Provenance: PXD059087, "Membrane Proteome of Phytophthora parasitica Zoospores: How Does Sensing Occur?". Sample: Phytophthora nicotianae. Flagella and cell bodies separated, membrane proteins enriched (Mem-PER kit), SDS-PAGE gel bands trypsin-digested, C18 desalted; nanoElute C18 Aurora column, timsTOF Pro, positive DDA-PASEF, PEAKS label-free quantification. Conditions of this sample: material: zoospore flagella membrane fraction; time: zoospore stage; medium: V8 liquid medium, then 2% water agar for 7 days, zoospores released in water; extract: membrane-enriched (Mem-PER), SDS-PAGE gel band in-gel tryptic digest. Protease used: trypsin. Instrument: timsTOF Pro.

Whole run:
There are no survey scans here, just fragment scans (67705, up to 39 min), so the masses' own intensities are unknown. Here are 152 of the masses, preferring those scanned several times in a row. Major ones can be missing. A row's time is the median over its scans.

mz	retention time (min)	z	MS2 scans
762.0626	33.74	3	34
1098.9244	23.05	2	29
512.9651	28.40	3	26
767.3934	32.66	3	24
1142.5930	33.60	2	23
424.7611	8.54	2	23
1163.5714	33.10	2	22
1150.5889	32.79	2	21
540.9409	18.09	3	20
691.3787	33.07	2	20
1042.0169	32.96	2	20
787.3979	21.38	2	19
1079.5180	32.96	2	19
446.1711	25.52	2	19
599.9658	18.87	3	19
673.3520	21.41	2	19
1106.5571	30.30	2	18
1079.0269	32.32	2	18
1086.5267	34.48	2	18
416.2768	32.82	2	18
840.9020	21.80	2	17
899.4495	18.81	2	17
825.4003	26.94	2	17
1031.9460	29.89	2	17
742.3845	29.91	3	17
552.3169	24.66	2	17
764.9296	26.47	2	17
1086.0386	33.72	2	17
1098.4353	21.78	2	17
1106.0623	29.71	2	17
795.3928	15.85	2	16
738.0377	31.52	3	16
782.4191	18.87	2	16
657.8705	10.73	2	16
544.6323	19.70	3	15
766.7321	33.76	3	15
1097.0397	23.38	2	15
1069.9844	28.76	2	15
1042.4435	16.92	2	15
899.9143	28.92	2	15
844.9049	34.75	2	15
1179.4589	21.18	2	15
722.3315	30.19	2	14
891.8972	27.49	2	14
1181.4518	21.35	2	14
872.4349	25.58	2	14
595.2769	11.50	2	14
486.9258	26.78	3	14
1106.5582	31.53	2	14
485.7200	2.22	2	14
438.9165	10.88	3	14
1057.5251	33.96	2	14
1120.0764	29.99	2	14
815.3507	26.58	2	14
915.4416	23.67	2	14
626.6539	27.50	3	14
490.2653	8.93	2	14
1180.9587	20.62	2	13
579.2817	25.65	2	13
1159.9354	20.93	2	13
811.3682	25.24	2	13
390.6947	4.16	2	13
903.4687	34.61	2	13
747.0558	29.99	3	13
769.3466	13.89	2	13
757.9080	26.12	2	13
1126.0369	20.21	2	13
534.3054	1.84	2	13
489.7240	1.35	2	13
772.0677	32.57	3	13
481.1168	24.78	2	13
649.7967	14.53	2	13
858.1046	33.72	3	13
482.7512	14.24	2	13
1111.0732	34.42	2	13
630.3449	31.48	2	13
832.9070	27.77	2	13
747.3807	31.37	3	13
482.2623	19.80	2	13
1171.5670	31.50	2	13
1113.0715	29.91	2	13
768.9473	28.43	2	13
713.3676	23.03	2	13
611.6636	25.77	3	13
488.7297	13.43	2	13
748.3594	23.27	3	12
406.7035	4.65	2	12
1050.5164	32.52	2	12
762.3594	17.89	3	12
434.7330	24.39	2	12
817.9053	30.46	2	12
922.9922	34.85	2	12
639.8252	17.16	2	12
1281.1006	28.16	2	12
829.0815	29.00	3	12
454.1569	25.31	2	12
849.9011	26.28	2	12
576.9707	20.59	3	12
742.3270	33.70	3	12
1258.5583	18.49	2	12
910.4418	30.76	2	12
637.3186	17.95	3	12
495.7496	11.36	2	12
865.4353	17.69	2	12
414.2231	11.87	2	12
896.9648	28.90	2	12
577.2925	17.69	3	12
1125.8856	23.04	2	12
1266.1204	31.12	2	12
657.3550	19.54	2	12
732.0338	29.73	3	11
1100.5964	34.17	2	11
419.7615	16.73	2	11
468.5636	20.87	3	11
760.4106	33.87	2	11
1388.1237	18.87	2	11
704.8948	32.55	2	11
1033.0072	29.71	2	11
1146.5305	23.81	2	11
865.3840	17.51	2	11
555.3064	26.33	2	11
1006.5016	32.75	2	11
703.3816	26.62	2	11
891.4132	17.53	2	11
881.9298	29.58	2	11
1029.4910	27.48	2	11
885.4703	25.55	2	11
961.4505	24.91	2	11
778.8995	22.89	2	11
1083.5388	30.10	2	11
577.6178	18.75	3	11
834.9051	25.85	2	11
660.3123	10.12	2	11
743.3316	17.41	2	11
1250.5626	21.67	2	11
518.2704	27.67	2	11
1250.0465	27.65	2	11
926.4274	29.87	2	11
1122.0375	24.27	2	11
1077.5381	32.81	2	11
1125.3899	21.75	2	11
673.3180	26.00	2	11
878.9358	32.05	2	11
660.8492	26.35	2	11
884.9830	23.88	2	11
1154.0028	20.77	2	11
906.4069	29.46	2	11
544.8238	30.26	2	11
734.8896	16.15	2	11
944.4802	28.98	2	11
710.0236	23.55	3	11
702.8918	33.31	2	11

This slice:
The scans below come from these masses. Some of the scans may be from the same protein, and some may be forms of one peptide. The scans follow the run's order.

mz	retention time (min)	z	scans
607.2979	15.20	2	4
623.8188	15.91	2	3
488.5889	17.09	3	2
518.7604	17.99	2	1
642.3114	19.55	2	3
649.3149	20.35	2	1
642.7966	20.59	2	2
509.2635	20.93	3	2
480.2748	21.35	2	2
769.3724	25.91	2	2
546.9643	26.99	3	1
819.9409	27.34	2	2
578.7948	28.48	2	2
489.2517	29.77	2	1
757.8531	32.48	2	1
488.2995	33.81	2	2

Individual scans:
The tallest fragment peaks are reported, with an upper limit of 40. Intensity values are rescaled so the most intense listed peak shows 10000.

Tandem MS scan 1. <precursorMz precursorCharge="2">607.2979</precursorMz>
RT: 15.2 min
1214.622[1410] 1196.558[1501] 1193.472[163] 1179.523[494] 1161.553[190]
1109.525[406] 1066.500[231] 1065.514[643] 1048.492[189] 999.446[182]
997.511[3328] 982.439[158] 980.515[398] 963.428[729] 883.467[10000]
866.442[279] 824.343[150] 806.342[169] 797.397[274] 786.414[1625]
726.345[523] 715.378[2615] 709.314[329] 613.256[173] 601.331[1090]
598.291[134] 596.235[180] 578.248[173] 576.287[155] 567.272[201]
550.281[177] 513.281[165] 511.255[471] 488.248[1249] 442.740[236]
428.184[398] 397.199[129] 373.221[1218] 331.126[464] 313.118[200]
Labelled peaks: 373.221 -> y3; 488.248 -> y4; 601.331 -> y5; 715.378 -> y6; 786.414 -> y7; 883.467 -> y8; 997.511 -> y9; 331.126 -> b3; 428.184 -> b4; 613.256 -> b6; 726.345 -> b7; 866.442 -> y8-NH3; 313.118 -> b3-H2O; 596.235 -> b6-NH3; 709.314 -> b7-NH3; 824.343 -> b8-NH3; 598.291 -> prec-H2O++; 511.255 -> PANLD internal
Best match: DTNPANLDPTR - 99%

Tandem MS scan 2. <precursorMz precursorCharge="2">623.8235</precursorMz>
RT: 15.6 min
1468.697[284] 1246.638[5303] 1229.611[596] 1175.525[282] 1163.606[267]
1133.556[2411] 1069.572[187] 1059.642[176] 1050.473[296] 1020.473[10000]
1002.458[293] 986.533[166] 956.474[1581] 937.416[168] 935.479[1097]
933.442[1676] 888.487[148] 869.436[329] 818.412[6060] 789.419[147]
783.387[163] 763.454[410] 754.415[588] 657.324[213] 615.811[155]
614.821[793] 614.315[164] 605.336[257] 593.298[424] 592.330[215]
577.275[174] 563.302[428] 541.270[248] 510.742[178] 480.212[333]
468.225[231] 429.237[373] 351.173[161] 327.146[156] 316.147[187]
Labelled peaks: 351.173 -> y3; 480.212 -> y4; 593.298 -> y5; 818.412 -> y7; 933.442 -> y8; 1020.473 -> y9; 510.742 -> y9++; 1133.556 -> y10; 429.237 -> b4; 754.415 -> y7-CH4SO; 869.436 -> y8-CH4SO; 956.474 -> y9-CH4SO; 1002.458 -> y9-H2O; 935.479 -> b9-H2O; 614.821 -> prec-H2O++; 1246.638 -> prec
Best match: IISDPQLEGM[Oxidation]K - 99%

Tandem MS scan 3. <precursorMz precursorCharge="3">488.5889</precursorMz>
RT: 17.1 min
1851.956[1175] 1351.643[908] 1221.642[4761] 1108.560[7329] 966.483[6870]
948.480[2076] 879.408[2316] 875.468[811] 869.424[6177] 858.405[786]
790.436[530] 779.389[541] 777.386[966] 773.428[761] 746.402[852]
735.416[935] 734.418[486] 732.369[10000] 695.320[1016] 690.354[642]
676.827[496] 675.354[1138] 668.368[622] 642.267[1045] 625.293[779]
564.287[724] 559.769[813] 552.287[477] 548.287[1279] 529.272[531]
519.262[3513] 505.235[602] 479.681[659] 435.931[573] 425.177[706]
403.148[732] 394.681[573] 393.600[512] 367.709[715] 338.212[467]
Labelled peaks: 675.354 -> y7; 732.369 -> y8; 869.424 -> y9; 966.483 -> y10; 519.262 -> y11++; 1108.560 -> y12; 1221.642 -> y13; 948.480 -> y10-H2O; 338.212 -> b3-H2O
Best match: ELLAAPHGGGLSADR - 90%

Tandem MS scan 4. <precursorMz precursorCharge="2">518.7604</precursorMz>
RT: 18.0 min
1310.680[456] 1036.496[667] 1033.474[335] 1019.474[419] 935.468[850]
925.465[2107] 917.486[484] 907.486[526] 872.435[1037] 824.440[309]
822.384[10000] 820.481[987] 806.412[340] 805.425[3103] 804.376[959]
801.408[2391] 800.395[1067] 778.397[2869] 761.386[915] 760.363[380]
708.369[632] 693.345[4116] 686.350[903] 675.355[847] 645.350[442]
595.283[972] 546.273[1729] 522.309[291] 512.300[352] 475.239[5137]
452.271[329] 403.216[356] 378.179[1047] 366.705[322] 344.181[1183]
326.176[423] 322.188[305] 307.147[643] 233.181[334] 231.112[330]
Labelled peaks: 307.147 -> y2; 378.179 -> y3; 475.239 -> y4; 546.273 -> y5; 693.345 -> y6; 822.384 -> y7; 935.468 -> y8; 344.181 -> b3; 804.376 -> y7-H2O; 326.176 -> b3-H2O
Best match: TLEFAPAC[Carbamidomethyl]K - 99%

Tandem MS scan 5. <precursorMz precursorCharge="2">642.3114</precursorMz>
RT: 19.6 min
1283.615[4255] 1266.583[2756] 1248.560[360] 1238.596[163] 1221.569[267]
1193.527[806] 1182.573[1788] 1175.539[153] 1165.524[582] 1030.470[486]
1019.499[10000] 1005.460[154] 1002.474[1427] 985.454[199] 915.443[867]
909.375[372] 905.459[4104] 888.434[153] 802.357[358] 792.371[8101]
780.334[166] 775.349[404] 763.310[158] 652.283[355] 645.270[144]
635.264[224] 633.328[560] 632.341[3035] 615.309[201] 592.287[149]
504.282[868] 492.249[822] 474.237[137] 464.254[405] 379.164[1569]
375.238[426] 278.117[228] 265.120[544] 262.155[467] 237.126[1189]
Labelled peaks: 262.155 -> y2; 375.238 -> y3; 504.282 -> y4; 632.341 -> y5; 792.371 -> y6; 905.459 -> y7; 1019.499 -> y8; 1182.573 -> y9; 265.120 -> b2; 379.164 -> b3; 492.249 -> b4; 652.283 -> b5; 780.334 -> b6; 909.375 -> b7; 615.309 -> y5-NH3; 775.349 -> y6-NH3; 888.434 -> y7-NH3; 1002.474 -> y8-NH3; 474.237 -> b4-H2O; 763.310 -> b6-NH3; 237.126 -> a2; 464.254 -> a4; 1283.615 -> prec; 278.117 -> YN internal
Best match: TYNLC[Carbamidomethyl]QEISR - 99%

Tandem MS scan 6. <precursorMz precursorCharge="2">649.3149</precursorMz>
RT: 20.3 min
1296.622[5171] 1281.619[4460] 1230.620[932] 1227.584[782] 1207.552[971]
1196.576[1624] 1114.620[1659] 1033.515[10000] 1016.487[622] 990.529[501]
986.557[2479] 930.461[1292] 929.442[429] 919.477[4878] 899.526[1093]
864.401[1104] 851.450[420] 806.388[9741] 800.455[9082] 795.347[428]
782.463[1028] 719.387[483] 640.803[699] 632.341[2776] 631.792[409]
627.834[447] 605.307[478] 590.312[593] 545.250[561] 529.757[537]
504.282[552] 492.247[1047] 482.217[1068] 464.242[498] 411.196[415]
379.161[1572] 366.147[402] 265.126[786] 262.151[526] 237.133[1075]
Compared with scan 5, the neutral mass is about 14.01 Da heavier. Shared peaks include that scan's b3, b4, y2, y4 and y5. Shifted by that mass: that scan's y6 to 806.388, y7 to 919.477, y8 to 1033.515, y9 to 1196.576.
Labelled peaks: 262.151 -> y2; 504.282 -> y4; 632.341 -> y5; 806.388 -> y6; 919.477 -> y7; 1033.515 -> y8; 1196.576 -> y9; 379.161 -> b3; 492.247 -> b4; 1016.487 -> y8-NH3; 640.803 -> prec-NH3++
Best match: TYNLC[Propionamide]QEISR - 90%

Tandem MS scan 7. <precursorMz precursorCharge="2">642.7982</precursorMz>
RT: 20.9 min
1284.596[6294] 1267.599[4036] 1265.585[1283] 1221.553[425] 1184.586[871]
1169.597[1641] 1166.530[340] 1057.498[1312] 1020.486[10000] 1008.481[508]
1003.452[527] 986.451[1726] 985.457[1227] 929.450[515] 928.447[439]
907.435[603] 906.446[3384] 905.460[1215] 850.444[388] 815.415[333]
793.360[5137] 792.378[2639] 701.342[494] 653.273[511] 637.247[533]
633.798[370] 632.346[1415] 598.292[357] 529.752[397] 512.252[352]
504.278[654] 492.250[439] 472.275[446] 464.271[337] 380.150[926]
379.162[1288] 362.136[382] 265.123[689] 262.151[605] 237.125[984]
Compared with scan 5, this peptide measures about 0.97 Da heavier. Shared peaks include scan 5's b2, y2, y4, y5, y6 and y7. Moved by the same mass: that scan's y8 to 1020.486.
Labelled peaks: 262.151 -> y2; 504.278 -> y4; 632.346 -> y5; 792.378 -> y6; 905.460 -> y7; 1020.486 -> y8; 265.123 -> b2; 380.150 -> b3; 653.273 -> b5; 1003.452 -> y8-NH3; 1166.530 -> y9-NH3; 362.136 -> b3-H2O; 237.125 -> a2; 633.798 -> prec-H2O++; 1284.596 -> prec
Best match: TYN[Deamidated]LC[Carbamidomethyl]QEISR - 55% / TYNLC[Carbamidomethyl]Q[Deamidated]EISR - 40%

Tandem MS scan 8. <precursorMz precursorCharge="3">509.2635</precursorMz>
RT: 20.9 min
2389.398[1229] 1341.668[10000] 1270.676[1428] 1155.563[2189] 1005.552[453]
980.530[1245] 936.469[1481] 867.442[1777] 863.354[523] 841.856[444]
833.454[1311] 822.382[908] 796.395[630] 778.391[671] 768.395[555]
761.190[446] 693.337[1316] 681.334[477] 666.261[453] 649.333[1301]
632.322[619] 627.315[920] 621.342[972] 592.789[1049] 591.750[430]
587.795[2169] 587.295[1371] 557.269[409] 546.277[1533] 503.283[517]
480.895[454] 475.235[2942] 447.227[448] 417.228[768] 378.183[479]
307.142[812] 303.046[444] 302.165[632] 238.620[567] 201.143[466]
Compared with scan 4, this peptide measures about 489.26 Da heavier. The peaks in common include scan 4's y2, y3, y4, y5, y6 and y7. Shifted by that mass: scan 4's b3 to 833.454 (b8 here).
Labelled peaks: 307.142 -> y2; 378.183 -> y3; 475.235 -> y4; 546.277 -> y5; 693.337 -> y6; 822.382 -> y7; 587.295 -> y10++; 1341.668 -> y12; 833.454 -> b8; 417.228 -> b8++; 980.530 -> b9; 1155.563 -> y10-H2O; 627.315 -> y11-NH3++; 681.334 -> b13-H2O++
Best match: AIAPHTLEFAPAC[Carbamidomethyl]K - 99%

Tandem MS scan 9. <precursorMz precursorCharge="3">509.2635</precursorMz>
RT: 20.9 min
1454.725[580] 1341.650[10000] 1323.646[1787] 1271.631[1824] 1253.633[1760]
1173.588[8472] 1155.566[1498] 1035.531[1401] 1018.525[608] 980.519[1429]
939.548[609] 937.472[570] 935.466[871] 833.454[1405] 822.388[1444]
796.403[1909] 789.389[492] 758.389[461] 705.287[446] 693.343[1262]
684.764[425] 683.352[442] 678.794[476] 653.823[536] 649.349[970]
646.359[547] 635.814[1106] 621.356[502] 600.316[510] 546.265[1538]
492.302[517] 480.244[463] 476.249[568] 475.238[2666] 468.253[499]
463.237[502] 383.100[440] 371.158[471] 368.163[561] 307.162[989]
The same precursor as scan 8 and at about the same time. The peaks in common include that scan's b8, b9, y4, y5, y6, y7 and y12.
Labelled peaks: 475.238 -> y4; 546.265 -> y5; 693.343 -> y6; 822.388 -> y7; 935.466 -> y8; 1173.588 -> y10; 635.814 -> y11++; 1341.650 -> y12; 1454.725 -> y13; 833.454 -> b8; 980.519 -> b9; 1155.566 -> y10-H2O; 1323.646 -> y12-H2O
Best match: AIAPHTLEFAPAC[Carbamidomethyl]K - 99%

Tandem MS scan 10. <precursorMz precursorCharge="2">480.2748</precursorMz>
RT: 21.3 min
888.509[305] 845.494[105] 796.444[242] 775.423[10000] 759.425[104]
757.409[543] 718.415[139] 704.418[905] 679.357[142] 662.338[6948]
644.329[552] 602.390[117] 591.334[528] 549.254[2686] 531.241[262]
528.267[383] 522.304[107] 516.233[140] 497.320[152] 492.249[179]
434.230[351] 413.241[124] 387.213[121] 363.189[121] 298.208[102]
Labelled peaks: 363.189 -> y3; 434.230 -> y4; 549.254 -> y5; 662.338 -> y6; 775.423 -> y7; 888.509 -> y8; 531.241 -> y5-H2O; 644.329 -> y6-H2O; 757.409 -> y7-H2O; 413.241 -> LLDA internal
Best match: ALLLDADTK - 99%

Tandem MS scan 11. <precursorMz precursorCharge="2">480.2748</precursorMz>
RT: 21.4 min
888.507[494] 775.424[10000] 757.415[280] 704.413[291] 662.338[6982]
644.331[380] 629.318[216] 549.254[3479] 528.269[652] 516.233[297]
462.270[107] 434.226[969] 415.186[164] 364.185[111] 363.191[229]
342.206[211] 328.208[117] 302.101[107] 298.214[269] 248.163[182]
The same precursor as scan 10 and at about the same time. Recurring here: that scan's y3, y4, y5, y6, y7 and y8.
Labelled peaks: 248.163 -> y2; 363.191 -> y3; 434.226 -> y4; 549.254 -> y5; 662.338 -> y6; 775.424 -> y7; 888.507 -> y8; 298.214 -> b3; 644.331 -> y6-H2O; 757.415 -> y7-H2O; 302.101 -> DAD internal; 342.206 -> LLD internal; 415.186 -> LDAD internal
Best match: ALLLDADTK - 99%

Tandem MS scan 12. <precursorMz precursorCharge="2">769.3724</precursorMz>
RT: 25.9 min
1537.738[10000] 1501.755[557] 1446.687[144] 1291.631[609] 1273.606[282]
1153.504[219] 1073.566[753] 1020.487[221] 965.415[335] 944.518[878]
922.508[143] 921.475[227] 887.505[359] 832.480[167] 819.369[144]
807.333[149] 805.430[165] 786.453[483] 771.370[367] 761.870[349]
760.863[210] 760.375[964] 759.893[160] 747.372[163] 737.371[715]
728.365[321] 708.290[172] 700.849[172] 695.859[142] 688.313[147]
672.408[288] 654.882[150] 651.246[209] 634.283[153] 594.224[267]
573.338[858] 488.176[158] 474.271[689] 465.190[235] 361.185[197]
Labelled peaks: no assignments
Best match: no confident match

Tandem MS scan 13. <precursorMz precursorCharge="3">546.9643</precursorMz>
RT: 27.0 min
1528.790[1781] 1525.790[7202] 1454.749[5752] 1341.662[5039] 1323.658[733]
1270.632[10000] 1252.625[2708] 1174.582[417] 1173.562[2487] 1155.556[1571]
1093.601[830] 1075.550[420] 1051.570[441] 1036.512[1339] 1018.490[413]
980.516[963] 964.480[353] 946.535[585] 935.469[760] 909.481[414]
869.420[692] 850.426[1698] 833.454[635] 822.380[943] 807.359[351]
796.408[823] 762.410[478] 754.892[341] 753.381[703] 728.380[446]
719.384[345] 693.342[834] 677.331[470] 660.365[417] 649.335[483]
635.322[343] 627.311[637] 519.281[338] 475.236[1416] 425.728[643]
Compared with scan 8, this peptide measures about 113.10 Da heavier. Recurring here: scan 8's y4, y6, y7 and y12. Moved by the same mass: that scan's b8 to 946.535 (b9 here).
Labelled peaks: 475.236 -> y4; 693.342 -> y6; 822.380 -> y7; 935.469 -> y8; 1036.512 -> y9; 1173.562 -> y10; 1270.632 -> y11; 1341.662 -> y12; 1454.749 -> y13; 1525.790 -> y14; 946.535 -> b9; 1093.601 -> b10; 1018.490 -> y9-H2O; 1155.556 -> y10-H2O; 1252.625 -> y11-H2O; 627.311 -> y11-NH3++; 1323.658 -> y12-H2O; 754.892 -> y14-NH3++
Best match: IAIAPHTLEFAPAC[Carbamidomethyl]K - 99%

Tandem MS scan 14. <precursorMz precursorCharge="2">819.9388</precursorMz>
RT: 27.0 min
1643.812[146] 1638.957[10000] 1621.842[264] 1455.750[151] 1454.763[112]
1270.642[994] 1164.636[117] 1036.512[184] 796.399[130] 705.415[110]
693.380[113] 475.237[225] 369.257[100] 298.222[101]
The same neutral mass as scan 13, in a different charge state and at about the same time. Recurring here: that scan's y4, y9, y11 and y13.
Labelled peaks: 475.237 -> y4; 1036.512 -> y9; 1270.642 -> y11; 1454.763 -> y13; 369.257 -> b4; 1164.636 -> b11
Best match: IAIAPHTLEFAPAC[Carbamidomethyl]K - 90%

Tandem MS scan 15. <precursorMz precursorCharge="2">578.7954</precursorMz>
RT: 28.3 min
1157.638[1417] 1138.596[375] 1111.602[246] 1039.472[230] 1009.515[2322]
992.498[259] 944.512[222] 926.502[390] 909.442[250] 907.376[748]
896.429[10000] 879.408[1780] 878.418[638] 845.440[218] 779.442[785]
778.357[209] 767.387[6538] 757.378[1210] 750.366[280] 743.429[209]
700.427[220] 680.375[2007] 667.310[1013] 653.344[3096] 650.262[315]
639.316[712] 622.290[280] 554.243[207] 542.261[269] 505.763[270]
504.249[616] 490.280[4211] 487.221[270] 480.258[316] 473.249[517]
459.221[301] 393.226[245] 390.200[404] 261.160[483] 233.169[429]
Labelled peaks: 393.226 -> y3; 490.280 -> y4; 653.344 -> y5; 767.387 -> y6; 896.429 -> y7; 1009.515 -> y8; 261.160 -> b2; 390.200 -> b3; 504.249 -> b4; 667.310 -> b5; 473.249 -> y4-NH3; 750.366 -> y6-NH3; 878.418 -> y7-H2O; 879.408 -> y7-NH3; 487.221 -> b4-NH3; 233.169 -> a2; 639.316 -> a5
Best match: FLENYPAFR - 99%

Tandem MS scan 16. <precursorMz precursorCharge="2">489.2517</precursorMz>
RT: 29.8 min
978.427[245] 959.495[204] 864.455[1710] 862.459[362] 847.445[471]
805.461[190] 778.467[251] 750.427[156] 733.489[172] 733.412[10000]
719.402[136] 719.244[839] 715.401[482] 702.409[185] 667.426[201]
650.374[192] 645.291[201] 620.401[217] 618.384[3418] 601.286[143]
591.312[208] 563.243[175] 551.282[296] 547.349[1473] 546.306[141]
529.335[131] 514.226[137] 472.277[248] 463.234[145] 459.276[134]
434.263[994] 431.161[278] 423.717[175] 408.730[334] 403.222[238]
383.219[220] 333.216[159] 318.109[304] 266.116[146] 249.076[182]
Labelled peaks: 333.216 -> y3; 434.263 -> y4; 547.349 -> y5; 618.384 -> y6; 733.412 -> y7; 864.455 -> y8; 431.161 -> b4; 645.291 -> b6; 529.335 -> y5-H2O; 715.401 -> y7-H2O
Best match: [Acetyl]-AMDAITSVK - 99%

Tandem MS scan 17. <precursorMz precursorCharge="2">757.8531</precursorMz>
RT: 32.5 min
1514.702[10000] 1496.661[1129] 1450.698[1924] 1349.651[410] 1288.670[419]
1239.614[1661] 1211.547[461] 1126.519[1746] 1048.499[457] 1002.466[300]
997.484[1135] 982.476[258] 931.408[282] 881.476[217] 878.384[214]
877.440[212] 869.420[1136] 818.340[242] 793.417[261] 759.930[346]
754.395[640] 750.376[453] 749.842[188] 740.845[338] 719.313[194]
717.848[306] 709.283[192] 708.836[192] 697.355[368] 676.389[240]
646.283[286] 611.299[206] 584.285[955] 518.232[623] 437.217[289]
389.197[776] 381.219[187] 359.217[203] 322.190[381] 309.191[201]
Labelled peaks: 322.190 -> y2; 437.217 -> y3; 584.285 -> y4; 754.395 -> y6; 869.420 -> y7; 997.484 -> y8; 1126.519 -> y9; 1239.614 -> y10; 518.232 -> b4; 646.283 -> b5; 818.340 -> b7; 931.408 -> b8; 611.299 -> y10-H2O++; 1349.651 -> y11-H2O; 1514.702 -> prec
Best match: M[Oxidation]QLEQDGLFDFR - 99%

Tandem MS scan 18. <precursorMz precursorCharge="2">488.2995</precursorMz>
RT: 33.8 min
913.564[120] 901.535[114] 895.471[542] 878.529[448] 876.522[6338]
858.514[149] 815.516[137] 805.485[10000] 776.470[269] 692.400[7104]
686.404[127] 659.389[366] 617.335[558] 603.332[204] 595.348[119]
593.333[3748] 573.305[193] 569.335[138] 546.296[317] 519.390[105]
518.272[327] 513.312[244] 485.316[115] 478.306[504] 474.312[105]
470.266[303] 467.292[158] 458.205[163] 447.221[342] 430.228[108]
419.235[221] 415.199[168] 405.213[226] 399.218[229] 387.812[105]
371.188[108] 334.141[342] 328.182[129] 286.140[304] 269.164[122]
Labelled peaks: 478.306 -> y4; 593.333 -> y5; 692.400 -> y6; 805.485 -> y7; 876.522 -> y8; 569.335 -> b6; 858.514 -> y8-H2O; 286.140 -> VDA internal; 334.141 -> DAF internal
Best match: VALVDAFLK - 99%

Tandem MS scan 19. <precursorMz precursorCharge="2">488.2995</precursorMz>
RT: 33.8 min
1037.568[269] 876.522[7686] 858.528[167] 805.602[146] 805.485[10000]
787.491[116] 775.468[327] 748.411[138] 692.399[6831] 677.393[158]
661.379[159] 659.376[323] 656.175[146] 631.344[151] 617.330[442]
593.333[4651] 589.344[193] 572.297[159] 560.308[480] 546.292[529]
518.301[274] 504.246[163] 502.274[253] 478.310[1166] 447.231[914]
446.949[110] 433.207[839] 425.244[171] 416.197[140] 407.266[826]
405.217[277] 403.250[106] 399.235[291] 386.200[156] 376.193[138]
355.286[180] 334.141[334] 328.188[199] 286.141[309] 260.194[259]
Same precursor as scan 18 and at about the same time. The peaks in common include scan 18's y4, y5, y6, y7 and y8.
Labelled peaks: 260.194 -> y2; 407.266 -> y3; 478.310 -> y4; 593.333 -> y5; 692.399 -> y6; 805.485 -> y7; 403.250 -> y7++; 876.522 -> y8; 286.141 -> VDA internal; 328.188 -> LVD internal; 334.141 -> DAF internal; 433.207 -> VDAF internal
Best match: VALVDAFLK - 99%

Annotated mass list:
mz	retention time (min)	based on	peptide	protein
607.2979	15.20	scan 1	DTNPANLDPTR	Transmembrane protein (W2N101)
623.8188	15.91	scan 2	IISDPQLEGM[Oxidation]K	Aldehyde dehydrogenase (A0A0W8CKT3)
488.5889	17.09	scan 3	ELLAAPHGGGLSADR	Aldehyde dehydrogenase (A0A0W8CKT3)
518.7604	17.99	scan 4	TLEFAPAC[Carbamidomethyl]K	Transmembrane protein (W2N101)
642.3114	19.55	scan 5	TYNLC[Carbamidomethyl]QEISR	Transmembrane protein (W2N101)
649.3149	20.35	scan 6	TYNLC[Propionamide]QEISR	Transmembrane protein (W2N101)
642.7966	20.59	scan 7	TYN[Deamidated]LC[Carbamidomethyl]QEISR (site uncertain)	Transmembrane protein (W2N101)
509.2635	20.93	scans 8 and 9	AIAPHTLEFAPAC[Carbamidomethyl]K	Transmembrane protein (W2N101)
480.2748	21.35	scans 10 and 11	ALLLDADTK	Aldehyde dehydrogenase (A0A0W8CKT3)
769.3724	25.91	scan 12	no label	-
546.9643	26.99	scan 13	IAIAPHTLEFAPAC[Carbamidomethyl]K	Transmembrane protein (W2N101)
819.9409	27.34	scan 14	IAIAPHTLEFAPAC[Carbamidomethyl]K	Transmembrane protein (W2N101)
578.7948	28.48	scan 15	FLENYPAFR	Aldehyde dehydrogenase (A0A0W8CKT3)
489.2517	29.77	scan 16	[Acetyl]-AMDAITSVK	Aldehyde dehydrogenase (A0A0W8CKT3)
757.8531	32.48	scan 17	M[Oxidation]QLEQDGLFDFR	Aldehyde dehydrogenase (A0A0W8CKT3)
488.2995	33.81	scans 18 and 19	VALVDAFLK	Aldehyde dehydrogenase (A0A0W8CKT3)

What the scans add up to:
- Scans 1, 4, 5, 6, 7, 8, 9, 13 and 14: 5 peptides of Transmembrane protein (L914_11964, W2N101). These scans cover residues 9-23, 64-74 and 142-151 of its 162 residues.
- Scans 2, 3, 10, 11, 15, 16, 17, 18 and 19: 7 peptides of Aldehyde dehydrogenase (AM587_10002174, A0A0W8CKT3). These scans cover residues 2-10, 16-35, 227-238, 346-354 and 440-463 of its 625 residues.